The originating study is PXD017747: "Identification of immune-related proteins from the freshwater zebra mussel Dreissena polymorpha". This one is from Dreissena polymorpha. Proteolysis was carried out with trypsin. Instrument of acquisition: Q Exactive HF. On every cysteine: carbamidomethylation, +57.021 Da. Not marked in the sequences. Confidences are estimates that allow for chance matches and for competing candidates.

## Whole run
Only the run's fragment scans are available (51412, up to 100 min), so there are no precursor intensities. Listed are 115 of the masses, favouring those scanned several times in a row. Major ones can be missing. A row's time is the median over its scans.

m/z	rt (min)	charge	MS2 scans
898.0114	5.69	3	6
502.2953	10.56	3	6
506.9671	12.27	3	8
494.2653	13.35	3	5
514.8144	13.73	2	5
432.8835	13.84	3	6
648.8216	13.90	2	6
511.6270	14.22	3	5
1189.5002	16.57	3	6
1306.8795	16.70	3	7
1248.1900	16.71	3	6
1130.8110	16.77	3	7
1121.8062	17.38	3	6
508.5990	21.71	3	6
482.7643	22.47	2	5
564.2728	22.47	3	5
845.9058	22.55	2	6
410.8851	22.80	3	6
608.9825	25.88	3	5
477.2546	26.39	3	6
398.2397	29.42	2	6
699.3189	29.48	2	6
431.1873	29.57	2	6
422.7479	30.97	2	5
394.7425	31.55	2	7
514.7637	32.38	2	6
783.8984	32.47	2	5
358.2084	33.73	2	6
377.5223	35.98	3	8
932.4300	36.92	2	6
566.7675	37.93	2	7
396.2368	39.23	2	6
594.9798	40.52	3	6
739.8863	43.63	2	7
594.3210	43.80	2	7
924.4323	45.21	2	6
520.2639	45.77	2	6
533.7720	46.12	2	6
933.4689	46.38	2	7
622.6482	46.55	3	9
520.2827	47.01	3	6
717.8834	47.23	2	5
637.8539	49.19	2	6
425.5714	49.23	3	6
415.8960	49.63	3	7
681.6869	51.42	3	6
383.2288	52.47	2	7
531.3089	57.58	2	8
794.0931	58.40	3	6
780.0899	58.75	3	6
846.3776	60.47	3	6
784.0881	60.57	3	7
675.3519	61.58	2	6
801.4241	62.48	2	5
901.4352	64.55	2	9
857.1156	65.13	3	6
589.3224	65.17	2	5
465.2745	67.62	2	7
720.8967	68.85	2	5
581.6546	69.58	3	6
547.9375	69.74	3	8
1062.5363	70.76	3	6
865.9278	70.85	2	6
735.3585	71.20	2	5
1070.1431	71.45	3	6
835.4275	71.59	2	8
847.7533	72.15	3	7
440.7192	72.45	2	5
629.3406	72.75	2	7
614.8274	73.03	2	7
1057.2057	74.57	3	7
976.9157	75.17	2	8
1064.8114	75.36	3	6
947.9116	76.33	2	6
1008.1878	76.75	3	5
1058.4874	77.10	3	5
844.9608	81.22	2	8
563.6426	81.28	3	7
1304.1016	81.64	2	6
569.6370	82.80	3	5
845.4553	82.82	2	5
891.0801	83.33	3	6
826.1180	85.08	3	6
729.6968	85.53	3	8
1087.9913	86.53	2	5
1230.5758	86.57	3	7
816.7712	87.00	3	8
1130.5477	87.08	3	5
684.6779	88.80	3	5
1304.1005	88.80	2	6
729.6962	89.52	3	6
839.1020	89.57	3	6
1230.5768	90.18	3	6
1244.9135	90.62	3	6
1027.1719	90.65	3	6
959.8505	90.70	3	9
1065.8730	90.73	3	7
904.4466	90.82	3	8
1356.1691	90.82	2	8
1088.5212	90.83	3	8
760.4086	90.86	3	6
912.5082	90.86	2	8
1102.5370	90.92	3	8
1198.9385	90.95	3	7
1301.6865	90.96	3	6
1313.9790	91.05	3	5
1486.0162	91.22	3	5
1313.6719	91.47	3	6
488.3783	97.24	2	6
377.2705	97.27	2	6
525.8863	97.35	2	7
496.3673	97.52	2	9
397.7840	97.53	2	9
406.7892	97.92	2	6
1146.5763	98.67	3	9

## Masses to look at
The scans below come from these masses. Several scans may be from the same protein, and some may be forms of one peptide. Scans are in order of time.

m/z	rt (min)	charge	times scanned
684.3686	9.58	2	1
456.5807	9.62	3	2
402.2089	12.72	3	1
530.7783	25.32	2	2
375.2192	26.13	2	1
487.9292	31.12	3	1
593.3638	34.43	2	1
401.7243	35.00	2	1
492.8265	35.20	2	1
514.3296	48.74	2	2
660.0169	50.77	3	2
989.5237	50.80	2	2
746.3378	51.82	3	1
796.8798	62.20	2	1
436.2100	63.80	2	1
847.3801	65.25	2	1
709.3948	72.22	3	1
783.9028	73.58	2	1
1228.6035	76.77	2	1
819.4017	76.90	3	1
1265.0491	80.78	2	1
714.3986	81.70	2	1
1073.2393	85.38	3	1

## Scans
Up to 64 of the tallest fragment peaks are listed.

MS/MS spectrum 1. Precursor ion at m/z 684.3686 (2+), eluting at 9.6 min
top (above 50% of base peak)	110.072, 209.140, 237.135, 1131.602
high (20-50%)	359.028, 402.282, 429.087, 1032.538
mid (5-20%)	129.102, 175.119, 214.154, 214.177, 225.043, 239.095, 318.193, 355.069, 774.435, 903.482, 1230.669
Interpreted peaks: [(175.119, "y1"), (402.282, "y3"), (903.482, "y7"), (1032.538, "y8"), (1131.602, "y9"), (1230.669, "y10"), (237.135, "b2"), (318.193, "b3-H2O"), (209.140, "a2"), (110.072, "immonium H")]
Assignment: HVVEEEKDVKR (firm)

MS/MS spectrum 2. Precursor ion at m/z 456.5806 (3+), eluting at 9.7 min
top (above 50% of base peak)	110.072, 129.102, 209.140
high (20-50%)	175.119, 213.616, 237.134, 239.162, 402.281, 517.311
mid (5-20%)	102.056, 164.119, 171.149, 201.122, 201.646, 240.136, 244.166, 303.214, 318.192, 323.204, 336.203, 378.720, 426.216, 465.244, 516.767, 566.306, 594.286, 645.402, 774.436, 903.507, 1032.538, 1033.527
Same neutral mass as scan 1, in a different charge state and at about the same time. Shared peaks include scan 1's b2, y1, y3 and y8.
Interpreted peaks: [(175.119, "y1"), (303.214, "y2"), (402.281, "y3"), (201.646, "y3^2+"), (517.311, "y4"), (645.402, "y5"), (323.204, "y5^2+"), (774.436, "y6"), (1032.538, "y8"), (516.767, "y8^2+"), (566.306, "y9^2+"), (237.134, "b2"), (336.203, "b3"), (465.244, "b4"), (594.286, "b5"), (426.216, "b7^2+"), (378.720, "y6-H2O^2+"), (318.192, "b3-H2O"), (209.140, "a2"), (102.056, "immonium E"), (110.072, "immonium H")]
Assignment: HVVEEEKDVKR (firm)

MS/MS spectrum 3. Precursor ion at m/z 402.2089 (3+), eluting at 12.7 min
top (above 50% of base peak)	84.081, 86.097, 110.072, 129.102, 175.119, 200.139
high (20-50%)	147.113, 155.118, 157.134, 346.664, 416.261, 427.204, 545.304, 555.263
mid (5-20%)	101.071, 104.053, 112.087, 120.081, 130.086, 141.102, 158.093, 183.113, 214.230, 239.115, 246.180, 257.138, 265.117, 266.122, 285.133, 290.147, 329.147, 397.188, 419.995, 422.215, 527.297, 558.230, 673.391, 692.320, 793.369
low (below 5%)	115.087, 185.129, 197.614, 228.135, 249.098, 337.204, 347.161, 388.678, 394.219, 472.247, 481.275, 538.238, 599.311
Interpreted peaks: [(175.119, "y1"), (290.147, "y2"), (427.204, "y3"), (555.263, "y4"), (692.320, "y5"), (346.664, "y5^2+"), (793.369, "y6"), (397.188, "y6^2+"), (228.135, "b2"), (158.093, "y1-NH3"), (538.238, "y4-NH3"), (388.678, "y6-NH3^2+"), (200.139, "a2"), (157.134, "int IA-CO"), (185.129, "int IA"), (239.115, "int TH"), (86.097, "immonium L/I"), (101.071, "immonium Q"), (110.072, "immonium H"), (112.087, "immonium R-NH3")]
Assignment: NIAITHQHDR (good)

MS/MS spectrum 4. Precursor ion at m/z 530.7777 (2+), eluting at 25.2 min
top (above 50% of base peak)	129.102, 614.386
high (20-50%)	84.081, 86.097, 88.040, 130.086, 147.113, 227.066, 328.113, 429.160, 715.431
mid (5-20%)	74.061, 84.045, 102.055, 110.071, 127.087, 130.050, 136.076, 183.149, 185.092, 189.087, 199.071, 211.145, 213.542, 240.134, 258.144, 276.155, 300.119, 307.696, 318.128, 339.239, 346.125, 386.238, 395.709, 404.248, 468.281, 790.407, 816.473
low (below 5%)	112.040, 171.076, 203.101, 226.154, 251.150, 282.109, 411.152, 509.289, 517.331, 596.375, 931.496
Interpreted peaks: [(147.113, "y1"), (276.155, "y2"), (404.248, "y3"), (517.331, "y4"), (614.386, "y5"), (307.696, "y5^2+"), (715.431, "y6"), (816.473, "y7"), (931.496, "y8"), (130.050, "b1"), (346.125, "b3"), (129.102, "y1-H2O"), (130.086, "y1-NH3"), (258.144, "y2-H2O"), (386.238, "y3-H2O"), (596.375, "y5-H2O"), (227.066, "b2-H2O"), (328.113, "b3-H2O"), (429.160, "b4-H2O"), (102.055, "a1"), (318.128, "a3"), (183.149, "int PL-CO"), (185.092, "int TT-H2O"), (203.101, "int TT"), (211.145, "int PL"), (339.239, "int PLK"), (468.281, "int PLKE"), (74.061, "immonium T"), (84.045, "immonium E-H2O"), (84.081, "immonium K-NH3"), (86.097, "immonium L/I"), (88.040, "immonium D")]
Assignment: (ac)-SDTTPLKEK (firm)

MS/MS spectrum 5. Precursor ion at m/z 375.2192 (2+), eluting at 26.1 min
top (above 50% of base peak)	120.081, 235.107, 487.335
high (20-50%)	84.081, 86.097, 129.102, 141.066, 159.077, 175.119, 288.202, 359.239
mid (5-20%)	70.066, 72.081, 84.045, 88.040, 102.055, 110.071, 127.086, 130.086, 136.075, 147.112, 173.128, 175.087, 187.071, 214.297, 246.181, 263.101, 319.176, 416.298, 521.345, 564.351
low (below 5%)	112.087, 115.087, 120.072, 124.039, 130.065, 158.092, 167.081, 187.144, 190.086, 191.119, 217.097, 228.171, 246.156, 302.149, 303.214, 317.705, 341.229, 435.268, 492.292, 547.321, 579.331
Interpreted peaks: [(175.119, "y1"), (288.202, "y2"), (435.268, "y3"), (492.292, "y4"), (159.077, "b2"), (158.092, "y1-NH3"), (141.066, "b2-H2O"), (72.081, "immonium V"), (86.097, "immonium L/I"), (112.087, "immonium R-NH3"), (120.081, "immonium F")]
Assignment: TGVGFLR (fair)

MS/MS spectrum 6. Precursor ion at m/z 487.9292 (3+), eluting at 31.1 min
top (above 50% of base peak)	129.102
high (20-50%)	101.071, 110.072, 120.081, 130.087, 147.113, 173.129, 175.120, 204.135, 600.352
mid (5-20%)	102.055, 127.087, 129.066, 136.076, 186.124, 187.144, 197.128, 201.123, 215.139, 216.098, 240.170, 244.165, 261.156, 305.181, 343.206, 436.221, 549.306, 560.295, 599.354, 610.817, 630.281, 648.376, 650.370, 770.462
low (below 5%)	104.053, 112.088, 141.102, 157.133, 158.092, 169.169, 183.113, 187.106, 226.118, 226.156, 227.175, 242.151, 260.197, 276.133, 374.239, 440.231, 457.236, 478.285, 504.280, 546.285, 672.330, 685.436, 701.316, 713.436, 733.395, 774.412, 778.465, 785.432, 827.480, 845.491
Interpreted peaks: [(147.113, "y1"), (204.135, "y2"), (305.181, "y3"), (436.221, "y4"), (549.306, "y5"), (648.376, "y6"), (560.295, "y10^2+"), (610.817, "y11^2+"), (129.066, "b2"), (242.151, "b3"), (457.236, "b5"), (129.102, "y1-H2O"), (130.087, "y1-NH3"), (186.124, "y2-H2O"), (187.106, "y2-NH3"), (101.071, "a2"), (104.053, "immonium M")]
Assignment: GAITNNDKVIMTGK (firm)

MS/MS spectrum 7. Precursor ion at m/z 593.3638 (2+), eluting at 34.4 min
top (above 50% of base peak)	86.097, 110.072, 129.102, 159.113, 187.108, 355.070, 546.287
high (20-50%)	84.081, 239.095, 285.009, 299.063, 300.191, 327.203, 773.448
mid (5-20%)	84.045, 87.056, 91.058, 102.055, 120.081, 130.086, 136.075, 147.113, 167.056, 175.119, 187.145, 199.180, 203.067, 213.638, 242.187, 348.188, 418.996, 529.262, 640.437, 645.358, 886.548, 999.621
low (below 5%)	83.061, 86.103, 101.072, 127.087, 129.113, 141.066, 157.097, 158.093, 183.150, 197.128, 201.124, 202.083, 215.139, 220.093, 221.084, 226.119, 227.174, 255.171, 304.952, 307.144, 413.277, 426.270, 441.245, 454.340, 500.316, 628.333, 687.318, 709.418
Interpreted peaks: [(220.093, "y2"), (348.188, "y3"), (546.287, "y5"), (645.358, "y6"), (773.448, "y7"), (999.621, "y9"), (500.316, "y9^2+"), (187.108, "b2"), (300.191, "b3"), (413.277, "b4"), (640.437, "b6"), (202.083, "y2-H2O"), (203.067, "y2-NH3"), (529.262, "y5-NH3"), (628.333, "y6-NH3"), (159.113, "a2"), (197.128, "int VP"), (199.180, "int II-CO"), (227.174, "int II"), (242.187, "int IK"), (327.203, "int PTK"), (426.270, "int KVPT"), (441.245, "int PTKN"), (454.340, "int VIIK"), (84.081, "immonium K-NH3"), (86.097, "immonium L/I"), (87.056, "immonium N")]
Assignment: SVIIKVPTKNS (firm)

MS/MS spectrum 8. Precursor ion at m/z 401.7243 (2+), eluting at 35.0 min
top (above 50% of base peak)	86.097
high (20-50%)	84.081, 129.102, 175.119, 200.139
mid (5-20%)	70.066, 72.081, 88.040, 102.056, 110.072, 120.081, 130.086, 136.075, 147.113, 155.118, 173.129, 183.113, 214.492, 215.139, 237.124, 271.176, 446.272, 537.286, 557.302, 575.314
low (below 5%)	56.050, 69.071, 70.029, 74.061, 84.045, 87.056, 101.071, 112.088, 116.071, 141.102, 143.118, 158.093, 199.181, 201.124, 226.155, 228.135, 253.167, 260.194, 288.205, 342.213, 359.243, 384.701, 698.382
Interpreted peaks: none made
Assignment: unidentified

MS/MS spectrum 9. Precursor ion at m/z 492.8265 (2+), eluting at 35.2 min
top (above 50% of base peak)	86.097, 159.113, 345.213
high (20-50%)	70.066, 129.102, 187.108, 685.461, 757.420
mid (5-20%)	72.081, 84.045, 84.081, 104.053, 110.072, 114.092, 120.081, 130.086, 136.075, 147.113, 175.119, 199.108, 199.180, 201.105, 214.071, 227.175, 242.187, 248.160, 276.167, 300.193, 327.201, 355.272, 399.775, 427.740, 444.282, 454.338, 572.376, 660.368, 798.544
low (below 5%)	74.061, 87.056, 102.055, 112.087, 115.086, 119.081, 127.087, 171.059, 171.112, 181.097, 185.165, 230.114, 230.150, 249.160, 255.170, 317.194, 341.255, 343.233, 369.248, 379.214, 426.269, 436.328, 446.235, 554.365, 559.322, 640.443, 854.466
Compared with scan 7, the neutral mass is about 201.07 Da lighter. Shared peaks include that scan's b2, b3 and b6. Moved by the same mass: scan 7's y3 to 147.113 (y1 here), y5 to 345.213 (y3 here), y6 to 444.282 (y4 here), y7 to 572.376 (y5 here), y9 to 798.544 (y7 here).
Interpreted peaks: [(147.113, "y1"), (248.160, "y2"), (345.213, "y3"), (444.282, "y4"), (572.376, "y5"), (685.461, "y6"), (343.233, "y6^2+"), (798.544, "y7"), (399.775, "y7^2+"), (187.108, "b2"), (300.193, "b3"), (640.443, "b6"), (369.248, "b7^2+"), (129.102, "y1-H2O"), (130.086, "y1-NH3"), (230.150, "y2-H2O"), (327.201, "y3-H2O"), (426.269, "y4-H2O"), (554.365, "y5-H2O"), (159.113, "a2"), (171.112, "int PT-CO"), (181.097, "int PT-H2O"), (199.108, "int PT"), (199.180, "int II-CO"), (227.175, "int II"), (242.187, "int IK"), (341.255, "int IKV"), (355.272, "int IIK"), (454.338, "int VIIK"), (70.066, "immonium P"), (72.081, "immonium V"), (74.061, "immonium T"), (84.081, "immonium K-NH3"), (86.097, "immonium L/I")]
Assignment: SVIIKVPTK (firm)
Probable co-eluting peptide: MPPTIEAAR, 2+, precursor 493.26. Ions: y1 175.119, y3 317.194, y4 446.235, y5 559.322, y6 660.368, y7 757.420

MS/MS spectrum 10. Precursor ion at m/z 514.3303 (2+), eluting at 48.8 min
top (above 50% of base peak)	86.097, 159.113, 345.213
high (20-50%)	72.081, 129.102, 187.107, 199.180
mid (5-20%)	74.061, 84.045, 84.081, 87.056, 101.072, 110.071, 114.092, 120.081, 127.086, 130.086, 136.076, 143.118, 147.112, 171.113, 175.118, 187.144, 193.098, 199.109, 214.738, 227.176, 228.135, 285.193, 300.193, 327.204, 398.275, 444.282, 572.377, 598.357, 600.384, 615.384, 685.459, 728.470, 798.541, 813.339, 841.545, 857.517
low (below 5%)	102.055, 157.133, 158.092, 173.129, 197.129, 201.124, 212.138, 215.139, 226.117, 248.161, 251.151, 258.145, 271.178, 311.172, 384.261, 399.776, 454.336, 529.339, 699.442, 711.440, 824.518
Compared with scan 9, this peptide measures about 43.01 Da heavier. Recurring here: that scan's b2, b3, y1, y2, y3 and y4. Shifted by that mass: scan 9's y5 to 615.384, y6 to 728.470, y7 to 841.545.
Interpreted peaks: [(147.112, "y1"), (248.161, "y2"), (345.213, "y3"), (444.282, "y4"), (615.384, "y5"), (728.470, "y6"), (841.545, "y7"), (187.107, "b2"), (300.193, "b3"), (129.102, "y1-H2O"), (130.086, "y1-NH3"), (327.204, "y3-H2O"), (598.357, "y5-NH3"), (711.440, "y6-NH3"), (824.518, "y7-NH3"), (159.113, "a2"), (171.113, "int PT-CO"), (197.129, "int VP"), (199.109, "int PT"), (199.180, "int II-CO"), (227.176, "int II"), (271.178, "int K(carb)V"), (285.193, "int IK(carb)"), (384.261, "int IK(carb)V"), (398.275, "int IIK(carb)"), (72.081, "immonium V"), (74.061, "immonium T"), (84.081, "immonium K-NH3"), (86.097, "immonium L/I")]
Assignment: SVIIK(carb)VPTK (good)

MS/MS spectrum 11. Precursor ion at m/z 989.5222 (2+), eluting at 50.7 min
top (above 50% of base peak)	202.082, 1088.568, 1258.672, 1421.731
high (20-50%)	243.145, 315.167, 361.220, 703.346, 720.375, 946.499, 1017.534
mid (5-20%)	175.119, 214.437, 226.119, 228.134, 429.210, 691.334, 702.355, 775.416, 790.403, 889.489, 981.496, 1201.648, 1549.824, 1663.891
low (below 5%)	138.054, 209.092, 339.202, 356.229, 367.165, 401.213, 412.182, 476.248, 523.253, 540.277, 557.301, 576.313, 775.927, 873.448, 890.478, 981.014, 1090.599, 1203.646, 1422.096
Interpreted peaks: [(175.119, "y1"), (361.220, "y3"), (476.248, "y4"), (691.334, "y6"), (790.403, "y7"), (889.489, "y8"), (946.499, "y9"), (1017.534, "y10"), (1088.568, "y11"), (1201.648, "y12"), (1258.672, "y13"), (1421.731, "y14"), (1549.824, "y15"), (775.416, "y15^2+"), (1663.891, "y16"), (202.082, "b2"), (315.167, "b3"), (429.210, "b4"), (557.301, "b5"), (720.375, "b6"), (890.478, "b8"), (412.182, "b4-NH3"), (540.277, "b5-NH3"), (702.355, "b6-H2O"), (703.346, "b6-NH3"), (873.448, "b8-NH3"), (401.213, "a4"), (981.014, "p-NH3^2+"), (228.134, "int NL"), (243.145, "int NK"), (356.229, "int LNK")]
Assignment: SNLNKYGLAAGVVTNDVSR (firm)

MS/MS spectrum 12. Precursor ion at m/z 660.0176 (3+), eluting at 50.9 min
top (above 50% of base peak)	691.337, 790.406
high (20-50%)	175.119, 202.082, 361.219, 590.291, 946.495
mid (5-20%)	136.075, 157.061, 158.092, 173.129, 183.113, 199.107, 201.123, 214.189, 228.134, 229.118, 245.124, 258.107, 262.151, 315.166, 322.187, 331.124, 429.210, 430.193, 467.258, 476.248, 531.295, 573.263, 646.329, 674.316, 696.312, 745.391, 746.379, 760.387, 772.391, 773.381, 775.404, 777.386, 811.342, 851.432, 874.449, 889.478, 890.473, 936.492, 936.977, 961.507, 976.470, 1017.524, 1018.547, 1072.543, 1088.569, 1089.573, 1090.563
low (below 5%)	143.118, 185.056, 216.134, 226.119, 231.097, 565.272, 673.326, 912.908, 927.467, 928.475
The same neutral mass as scan 11, at another charge and at about the same time. The peaks in common include scan 11's y3, y4, y6, y7, y8, y9, y10 and y11.
Interpreted peaks: [(175.119, "y1"), (262.151, "y2"), (361.219, "y3"), (476.248, "y4"), (590.291, "y5"), (691.337, "y6"), (790.406, "y7"), (889.478, "y8"), (946.495, "y9"), (1017.524, "y10"), (1088.569, "y11"), (202.082, "b2"), (315.166, "b3"), (429.210, "b4"), (777.386, "b7"), (890.473, "b8"), (961.507, "b9"), (1089.573, "b11"), (158.092, "y1-NH3"), (245.124, "y2-NH3"), (573.263, "y5-NH3"), (673.326, "y6-H2O"), (674.316, "y6-NH3"), (772.391, "y7-H2O"), (773.381, "y7-NH3"), (185.056, "b2-NH3"), (1072.543, "b11-NH3"), (173.129, "int VT-CO"), (183.113, "int VT-H2O"), (201.123, "int VT"), (228.134, "int NL"), (331.124, "int TND"), (430.193, "int VTND"), (136.075, "immonium Y")]
Assignment: SNLNKYGLAAGVVTNDVSR (firm)

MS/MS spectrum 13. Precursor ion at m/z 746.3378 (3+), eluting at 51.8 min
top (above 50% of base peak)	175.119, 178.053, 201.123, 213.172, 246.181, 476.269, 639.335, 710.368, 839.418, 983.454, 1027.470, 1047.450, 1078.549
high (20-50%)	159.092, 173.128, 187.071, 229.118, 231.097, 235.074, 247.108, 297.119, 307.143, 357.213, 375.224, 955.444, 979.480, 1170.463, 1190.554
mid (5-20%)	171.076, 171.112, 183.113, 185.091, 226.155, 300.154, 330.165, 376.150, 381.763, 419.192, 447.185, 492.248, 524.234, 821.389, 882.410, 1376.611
Interpreted peaks: [(246.181, "y2"), (375.224, "y3"), (476.269, "y4"), (639.335, "y5"), (710.368, "y6"), (839.418, "y7"), (1027.470, "y9"), (1190.554, "y10"), (1376.611, "y12"), (235.074, "b2"), (1047.450, "b10"), (524.234, "b10^2+"), (357.213, "y3-H2O"), (821.389, "y7-H2O"), (171.076, "b2-CH4SO"), (983.454, "b10-CH4SO"), (171.112, "int LG"), (187.071, "int GE"), (201.123, "int EV-CO"), (229.118, "int EV"), (231.097, "int TE"), (300.154, "int ELG"), (330.165, "int TEV")]
Assignment: M(ox)SGNGRELGEYGMEAYTEVK (good)

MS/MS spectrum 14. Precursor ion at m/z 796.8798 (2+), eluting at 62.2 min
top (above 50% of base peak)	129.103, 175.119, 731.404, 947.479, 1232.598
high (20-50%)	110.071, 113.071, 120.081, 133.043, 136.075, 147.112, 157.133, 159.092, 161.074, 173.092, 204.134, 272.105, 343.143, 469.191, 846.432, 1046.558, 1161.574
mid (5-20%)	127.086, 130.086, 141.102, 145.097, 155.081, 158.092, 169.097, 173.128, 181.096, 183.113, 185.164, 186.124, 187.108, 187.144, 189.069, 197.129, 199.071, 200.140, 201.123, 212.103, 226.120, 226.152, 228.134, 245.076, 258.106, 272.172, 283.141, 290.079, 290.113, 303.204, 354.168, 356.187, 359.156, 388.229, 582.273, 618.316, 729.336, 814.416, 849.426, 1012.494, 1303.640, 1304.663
Interpreted peaks: [(175.119, "y1"), (388.229, "y3"), (618.316, "y5"), (731.404, "y6"), (846.432, "y7"), (947.479, "y8"), (1046.558, "y9"), (1161.574, "y10"), (1232.598, "y11"), (1303.640, "y12"), (189.069, "b2"), (290.113, "b3"), (158.092, "y1-NH3"), (272.105, "b3-H2O"), (343.143, "b4-H2O"), (161.074, "a2"), (145.097, "int TA-CO"), (155.081, "int TA-H2O"), (173.092, "int TA"), (173.128, "int VT-CO"), (183.113, "int VT-H2O"), (201.123, "int VT"), (258.106, "int AAD"), (359.156, "int TAAD")]
Assignment: GMTAADVTDLTENVR (firm)

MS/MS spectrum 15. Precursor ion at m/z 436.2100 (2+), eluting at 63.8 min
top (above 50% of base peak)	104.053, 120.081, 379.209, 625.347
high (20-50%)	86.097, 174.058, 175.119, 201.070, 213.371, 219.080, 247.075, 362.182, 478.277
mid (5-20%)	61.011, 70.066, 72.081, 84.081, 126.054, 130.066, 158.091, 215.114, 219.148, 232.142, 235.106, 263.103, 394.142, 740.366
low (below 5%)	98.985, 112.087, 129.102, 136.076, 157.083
Interpreted peaks: [(175.119, "y1"), (232.142, "y2"), (379.209, "y3"), (478.277, "y4"), (625.347, "y5"), (740.366, "y6"), (247.075, "b2"), (394.142, "b3"), (158.091, "y1-NH3"), (215.114, "y2-NH3"), (362.182, "y3-NH3"), (219.080, "a2"), (235.106, "int DF-CO"), (263.103, "int DF"), (72.081, "immonium V"), (104.053, "immonium M"), (112.087, "immonium R-NH3"), (120.081, "immonium F")]
Assignment: MDFVFGR (firm)

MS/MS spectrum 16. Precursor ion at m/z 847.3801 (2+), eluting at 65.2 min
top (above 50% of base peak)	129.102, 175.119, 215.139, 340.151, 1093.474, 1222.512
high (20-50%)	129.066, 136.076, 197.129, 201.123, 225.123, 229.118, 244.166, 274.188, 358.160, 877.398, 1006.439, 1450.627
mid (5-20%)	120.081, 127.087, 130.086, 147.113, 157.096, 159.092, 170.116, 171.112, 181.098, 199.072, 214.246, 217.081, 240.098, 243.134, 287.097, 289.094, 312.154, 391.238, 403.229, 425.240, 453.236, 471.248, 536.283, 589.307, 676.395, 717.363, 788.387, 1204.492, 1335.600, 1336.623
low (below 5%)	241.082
Interpreted peaks: [(175.119, "y1"), (274.188, "y2"), (403.229, "y3"), (589.307, "y4"), (717.363, "y5"), (877.398, "y6"), (1006.439, "y7"), (1093.474, "y8"), (1222.512, "y9"), (1335.600, "y10"), (1450.627, "y11"), (243.134, "b2"), (358.160, "b3"), (471.248, "b4"), (1204.492, "y9-H2O"), (225.123, "b2-H2O"), (340.151, "b3-H2O"), (453.236, "b4-H2O"), (215.139, "a2"), (199.072, "int ES-H2O"), (201.123, "int ID-CO"), (217.081, "int ES"), (229.118, "int ID"), (289.094, "int CQ"), (159.092, "immonium W")]
Assignment: EIDLESECQWEVR at M+1 (firm)

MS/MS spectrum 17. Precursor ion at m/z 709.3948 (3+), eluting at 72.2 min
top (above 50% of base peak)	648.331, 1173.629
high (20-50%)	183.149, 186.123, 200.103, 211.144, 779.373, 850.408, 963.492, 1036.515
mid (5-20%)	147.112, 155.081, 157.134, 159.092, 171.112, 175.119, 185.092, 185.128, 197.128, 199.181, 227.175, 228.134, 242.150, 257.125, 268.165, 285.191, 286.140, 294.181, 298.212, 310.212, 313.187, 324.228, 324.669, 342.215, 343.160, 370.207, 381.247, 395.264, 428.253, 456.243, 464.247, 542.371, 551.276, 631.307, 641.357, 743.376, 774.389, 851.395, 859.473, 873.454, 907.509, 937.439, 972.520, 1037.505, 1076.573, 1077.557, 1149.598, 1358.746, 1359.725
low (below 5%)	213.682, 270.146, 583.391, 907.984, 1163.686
Interpreted peaks: [(175.119, "y1"), (464.247, "y4"), (551.276, "y5"), (648.331, "y6"), (324.669, "y6^2+"), (779.373, "y7"), (850.408, "y8"), (963.492, "y9"), (1076.573, "y10"), (1173.629, "y11"), (1358.746, "y13"), (200.103, "b3"), (313.187, "b4"), (370.207, "b5"), (1163.686, "b13"), (631.307, "y6-NH3"), (285.191, "a4"), (342.215, "a5"), (157.134, "int AL-CO"), (171.112, "int LG"), (183.149, "int PI-CO"), (185.092, "int PS"), (185.128, "int AL"), (186.123, "int GK"), (199.181, "int II-CO"), (211.144, "int PI"), (227.175, "int II"), (228.134, "int GLG"), (242.150, "int ALG"), (286.140, "int GLD"), (298.212, "int IIA"), (324.228, "int PII"), (343.160, "int GLDG"), (395.264, "int PIIA")]
Assignment: GAALGLDGLGKPIIAMPSTTSR (firm)

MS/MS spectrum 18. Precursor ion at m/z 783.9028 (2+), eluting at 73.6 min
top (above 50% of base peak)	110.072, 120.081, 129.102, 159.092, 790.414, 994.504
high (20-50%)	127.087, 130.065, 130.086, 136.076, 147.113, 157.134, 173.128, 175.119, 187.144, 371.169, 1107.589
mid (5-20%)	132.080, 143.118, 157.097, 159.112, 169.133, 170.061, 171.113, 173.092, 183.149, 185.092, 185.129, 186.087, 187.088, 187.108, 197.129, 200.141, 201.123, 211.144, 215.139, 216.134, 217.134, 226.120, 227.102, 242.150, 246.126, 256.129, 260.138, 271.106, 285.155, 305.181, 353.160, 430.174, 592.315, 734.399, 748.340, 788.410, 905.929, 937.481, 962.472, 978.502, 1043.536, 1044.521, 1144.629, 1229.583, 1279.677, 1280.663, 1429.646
Interpreted peaks: [(147.113, "y1"), (592.315, "y5"), (790.414, "y7"), (937.481, "y8"), (994.504, "y9"), (1107.589, "y10"), (1279.677, "y12"), (129.102, "y1-H2O"), (130.086, "y1-NH3"), (371.169, "b3-H2O"), (260.138, "a2"), (242.150, "int ALG"), (430.174, "int PTCA"), (120.081, "immonium F"), (159.092, "immonium W")]
Assignment: WTTALGFPTCATLK (firm)

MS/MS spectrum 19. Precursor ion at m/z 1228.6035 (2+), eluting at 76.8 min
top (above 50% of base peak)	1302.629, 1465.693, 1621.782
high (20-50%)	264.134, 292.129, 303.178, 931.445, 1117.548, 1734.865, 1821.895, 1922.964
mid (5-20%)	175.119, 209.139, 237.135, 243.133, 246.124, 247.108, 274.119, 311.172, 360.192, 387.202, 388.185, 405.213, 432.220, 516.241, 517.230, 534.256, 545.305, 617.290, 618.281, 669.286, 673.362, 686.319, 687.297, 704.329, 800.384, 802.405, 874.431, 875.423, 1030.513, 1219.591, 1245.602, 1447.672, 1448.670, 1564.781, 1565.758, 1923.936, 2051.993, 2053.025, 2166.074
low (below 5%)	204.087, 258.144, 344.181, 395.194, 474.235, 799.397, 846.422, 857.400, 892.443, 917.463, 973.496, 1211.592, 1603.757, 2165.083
Interpreted peaks: [(175.119, "y1"), (303.178, "y2"), (432.220, "y3"), (545.305, "y4"), (673.362, "y5"), (802.405, "y6"), (931.445, "y7"), (1030.513, "y8"), (1117.548, "y9"), (1245.602, "y10"), (1302.629, "y11"), (1465.693, "y12"), (1621.782, "y14"), (1734.865, "y15"), (1821.895, "y16"), (2051.993, "y18"), (2165.083, "y19"), (292.129, "b2"), (405.213, "b3"), (534.256, "b4"), (892.443, "b8"), (1211.592, "b11"), (1447.672, "y12-H2O"), (1448.670, "y12-NH3"), (274.119, "b2-H2O"), (387.202, "b3-H2O"), (388.185, "b3-NH3"), (516.241, "b4-H2O"), (517.230, "b4-NH3"), (617.290, "b5-H2O"), (618.281, "b5-NH3"), (704.329, "b6-H2O"), (874.431, "b8-H2O"), (875.423, "b8-NH3"), (973.496, "b9-H2O"), (264.134, "a2"), (1219.591, "p-H2O^2+"), (243.133, "int IE"), (258.144, "int SLG"), (344.181, "int IET"), (2166.074, "y19 isotope")]
Assignment: QYIETSLGVYGQSVEEQLEQR (firm)

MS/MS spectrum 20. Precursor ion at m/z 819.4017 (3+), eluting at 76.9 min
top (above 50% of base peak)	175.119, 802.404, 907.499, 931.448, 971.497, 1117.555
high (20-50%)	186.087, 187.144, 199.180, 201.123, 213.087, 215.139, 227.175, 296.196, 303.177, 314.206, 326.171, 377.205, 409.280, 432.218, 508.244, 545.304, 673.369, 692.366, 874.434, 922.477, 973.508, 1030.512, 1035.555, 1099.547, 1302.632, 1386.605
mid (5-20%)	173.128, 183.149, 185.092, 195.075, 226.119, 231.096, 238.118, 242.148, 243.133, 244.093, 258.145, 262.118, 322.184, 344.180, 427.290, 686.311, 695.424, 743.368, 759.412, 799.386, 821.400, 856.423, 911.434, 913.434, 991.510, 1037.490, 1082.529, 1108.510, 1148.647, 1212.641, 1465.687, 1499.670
Same neutral mass as scan 19, at another charge and at about the same time. Shared peaks include that scan's y4, y5, y6, y7, y8, y9, y11 and y12.
Interpreted peaks: [(175.119, "y1"), (303.177, "y2"), (432.218, "y3"), (545.304, "y4"), (673.369, "y5"), (802.404, "y6"), (931.448, "y7"), (1030.512, "y8"), (1117.555, "y9"), (1302.632, "y11"), (1465.687, "y12"), (991.510, "b9"), (913.434, "y7-H2O"), (1099.547, "y9-H2O"), (874.434, "b8-H2O"), (973.508, "b9-H2O"), (258.145, "int SLG"), (326.171, "int IET-H2O"), (344.180, "int IET")]
Assignment: QYIETSLGVYGQSVEEQLEQR (firm)

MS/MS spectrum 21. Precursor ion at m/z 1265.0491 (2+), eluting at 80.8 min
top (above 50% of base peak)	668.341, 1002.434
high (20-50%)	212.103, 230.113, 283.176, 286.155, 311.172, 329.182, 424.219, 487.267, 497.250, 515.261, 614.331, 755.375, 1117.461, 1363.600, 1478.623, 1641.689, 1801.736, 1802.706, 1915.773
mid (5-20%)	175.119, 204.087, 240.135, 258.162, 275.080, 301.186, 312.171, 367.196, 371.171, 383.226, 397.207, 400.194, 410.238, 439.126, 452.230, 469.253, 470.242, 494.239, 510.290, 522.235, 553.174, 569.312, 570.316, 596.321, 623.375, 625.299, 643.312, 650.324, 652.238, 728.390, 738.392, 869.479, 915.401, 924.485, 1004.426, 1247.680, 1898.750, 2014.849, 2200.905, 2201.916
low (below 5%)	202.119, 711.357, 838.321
Interpreted peaks: [(367.196, "y3"), (424.219, "y4"), (668.341, "y6"), (755.375, "y7"), (915.401, "y8"), (1002.434, "y9"), (1117.461, "y10"), (1363.600, "y12"), (1478.623, "y13"), (1641.689, "y14"), (1801.736, "y15"), (1915.773, "y16"), (2014.849, "y17"), (2200.905, "y18"), (230.113, "b3"), (329.182, "b4"), (515.261, "b5"), (614.331, "b6"), (1898.750, "y16-NH3"), (212.103, "b3-H2O"), (311.172, "b4-H2O"), (497.250, "b5-H2O"), (596.321, "b6-H2O"), (2201.916, "b20-H2O"), (202.119, "a3"), (301.186, "a4"), (487.267, "a5"), (258.162, "int VW-CO"), (275.080, "int NC"), (286.155, "int VW"), (439.126, "int CYD"), (522.235, "int PFGGY"), (553.174, "int NCYD")]
Assignment: AGTVWVNCYDVFDSCSPFGGYK (firm)

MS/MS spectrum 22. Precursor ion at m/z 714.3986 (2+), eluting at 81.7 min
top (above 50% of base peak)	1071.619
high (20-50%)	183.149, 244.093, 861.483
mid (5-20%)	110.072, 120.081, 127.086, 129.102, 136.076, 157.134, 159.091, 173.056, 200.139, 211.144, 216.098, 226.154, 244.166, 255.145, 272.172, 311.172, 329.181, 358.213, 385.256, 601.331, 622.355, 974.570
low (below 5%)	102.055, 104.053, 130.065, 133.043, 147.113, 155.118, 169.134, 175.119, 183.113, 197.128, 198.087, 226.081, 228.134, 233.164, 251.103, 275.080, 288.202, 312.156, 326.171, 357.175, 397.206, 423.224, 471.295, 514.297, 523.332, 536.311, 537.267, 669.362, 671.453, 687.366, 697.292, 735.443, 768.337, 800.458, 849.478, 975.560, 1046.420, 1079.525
Interpreted peaks: [(175.119, "y1"), (272.172, "y2"), (385.256, "y3"), (514.297, "y4"), (601.331, "y5"), (861.483, "y7"), (974.570, "y8"), (1071.619, "y9"), (536.311, "y9^2+"), (173.056, "b2"), (244.093, "b3"), (357.175, "b4"), (255.145, "y2-NH3"), (226.081, "b3-H2O"), (216.098, "a3"), (329.181, "a4"), (183.149, "int IP-CO"), (211.144, "int IP"), (358.213, "int PIF"), (397.206, "int DAIP"), (471.295, "int IPIF"), (687.366, "int PIFLSE"), (102.055, "immonium E"), (120.081, "immonium F")]
Assignment: GDAIPIFLSEIPR (firm)

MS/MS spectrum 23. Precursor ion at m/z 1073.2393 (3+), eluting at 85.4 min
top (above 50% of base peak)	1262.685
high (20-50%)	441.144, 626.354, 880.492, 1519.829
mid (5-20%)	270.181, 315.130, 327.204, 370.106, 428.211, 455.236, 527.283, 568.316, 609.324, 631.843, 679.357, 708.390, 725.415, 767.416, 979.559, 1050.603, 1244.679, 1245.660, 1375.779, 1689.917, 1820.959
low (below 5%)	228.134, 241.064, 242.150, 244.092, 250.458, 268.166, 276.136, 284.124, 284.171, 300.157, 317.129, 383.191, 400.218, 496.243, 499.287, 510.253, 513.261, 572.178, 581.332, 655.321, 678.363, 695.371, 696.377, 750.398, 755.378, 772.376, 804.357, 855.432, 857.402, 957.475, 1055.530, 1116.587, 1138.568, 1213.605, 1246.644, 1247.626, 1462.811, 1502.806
Interpreted peaks: [(284.171, "y2"), (455.236, "y4"), (568.316, "y5"), (696.377, "y6"), (767.416, "y7"), (880.492, "y8"), (979.559, "y9"), (1050.603, "y10"), (1262.685, "y12"), (631.843, "y12^2+"), (1375.779, "y13"), (1462.811, "y14"), (1519.829, "y15"), (1689.917, "y17"), (1820.959, "y18"), (270.181, "b3"), (513.261, "b5"), (626.354, "b6"), (725.415, "b7"), (1055.530, "b11"), (679.357, "y6-NH3"), (750.398, "y7-NH3"), (1244.679, "y12-H2O"), (1245.660, "y12-NH3"), (1502.806, "y15-NH3"), (496.243, "b5-NH3"), (609.324, "b6-NH3"), (708.390, "b7-NH3"), (1138.568, "b12-H2O"), (228.134, "int NL"), (242.150, "int LQ"), (244.092, "int EN"), (284.124, "int PDA"), (315.130, "int AEN"), (317.129, "int QMG"), (327.204, "int NLV"), (383.191, "int PDAV"), (428.211, "int AENL")]
Assignment: VVAENLVSDGATLQMGIGSIPDAVLAQLGNHK (firm)

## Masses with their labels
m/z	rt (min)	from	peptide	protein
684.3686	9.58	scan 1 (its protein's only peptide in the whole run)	HVVEEEKDVKR	Uncharacterized protein (A0A9D4S3E6) (rests on one peptide)
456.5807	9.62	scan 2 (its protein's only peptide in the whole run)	HVVEEEKDVKR	Uncharacterized protein (A0A9D4S3E6) (rests on one peptide)
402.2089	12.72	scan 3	NIAITHQHDR	UBA domain-containing protein (A0A9D4MZT0)
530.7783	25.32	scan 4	(ac)-SDTTPLKEK	Major facilitator superfamily (MFS) profile domain-containing protein (A0A9D3YTF6)
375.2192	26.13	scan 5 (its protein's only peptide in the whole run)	TGVGFLR (uncertain)	Uncharacterized protein (A0A9D4D504), if the peptide is right (rests on one peptide)
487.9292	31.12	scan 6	GAITNNDKVIMTGK	Acetyl-CoA hydrolase (A0A9D4GI90)
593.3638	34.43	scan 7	SVIIKVPTKNS	aldehyde dehydrogenase (NAD(+)) (A0A9D4HA63)
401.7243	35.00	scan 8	no label	-
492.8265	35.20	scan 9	SVIIKVPTK	aldehyde dehydrogenase (NAD(+)) (A0A9D4HA63)
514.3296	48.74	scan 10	SVIIK(carb)VPTK	aldehyde dehydrogenase (NAD(+)) (A0A9D4HA63)
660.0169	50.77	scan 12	SNLNKYGLAAGVVTNDVSR	aldehyde dehydrogenase (NAD(+)) (A0A9D4HA63)
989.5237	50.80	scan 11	SNLNKYGLAAGVVTNDVSR	aldehyde dehydrogenase (NAD(+)) (A0A9D4HA63)
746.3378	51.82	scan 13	M(ox)SGNGRELGEYGMEAYTEVK	aldehyde dehydrogenase (NAD(+)) (A0A9D4HA63)
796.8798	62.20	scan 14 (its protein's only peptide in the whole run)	GMTAADVTDLTENVR	1-acyl-sn-glycerol-3-phosphate acyltransferase (A0A9D4ED38) (rests on one peptide)
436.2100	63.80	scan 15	MDFVFGR	UBA domain-containing protein (A0A9D4MZT0)
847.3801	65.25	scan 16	EIDLESECQWEVR at M+1	UBA domain-containing protein (A0A9D4MZT0)
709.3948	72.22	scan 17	GAALGLDGLGKPIIAMPSTTSR	Acetyl-CoA hydrolase (A0A9D4GI90)
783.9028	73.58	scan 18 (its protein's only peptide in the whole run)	WTTALGFPTCATLK	Uncharacterized protein (A0A9D4BW61) (rests on one peptide)
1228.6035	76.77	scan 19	QYIETSLGVYGQSVEEQLEQR	Major facilitator superfamily (MFS) profile domain-containing protein (A0A9D3YTF6)
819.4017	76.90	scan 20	QYIETSLGVYGQSVEEQLEQR	Major facilitator superfamily (MFS) profile domain-containing protein (A0A9D3YTF6)
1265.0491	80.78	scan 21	AGTVWVNCYDVFDSCSPFGGYK	aldehyde dehydrogenase (NAD(+)) (A0A9D4HA63)
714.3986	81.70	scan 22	GDAIPIFLSEIPR	Acetyl-CoA hydrolase (A0A9D4GI90)
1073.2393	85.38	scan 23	VVAENLVSDGATLQMGIGSIPDAVLAQLGNHK	Acetyl-CoA hydrolase (A0A9D4GI90)

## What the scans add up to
- Scans 3, 15 and 16: 3 peptides of UBA domain-containing protein (DPMN_011026, A0A9D4MZT0). These scans cover residues 214-226, 383-389 and 545-554 of its 635 residues.
- Scans 4, 19 and 20: 2 peptides of Major facilitator superfamily (MFS) profile domain-containing protein (DPMN_078907, A0A9D3YTF6). These scans cover residues 2-10 and 361-381 of its 622 residues.
- Scans 6, 17, 22 and 23: 4 peptides of Acetyl-CoA hydrolase (DPMN_118907, A0A9D4GI90). These scans cover residues 130-142, 236-267, 287-300 and 379-400 of its 411 residues.
- Scans 7, 9, 10, 11, 12, 13 and 21: 5 peptides of aldehyde dehydrogenase (NAD(+)) (DPMN_103504, A0A9D4HA63). These scans cover residues 440-458 and 468-520 of its 520 residues.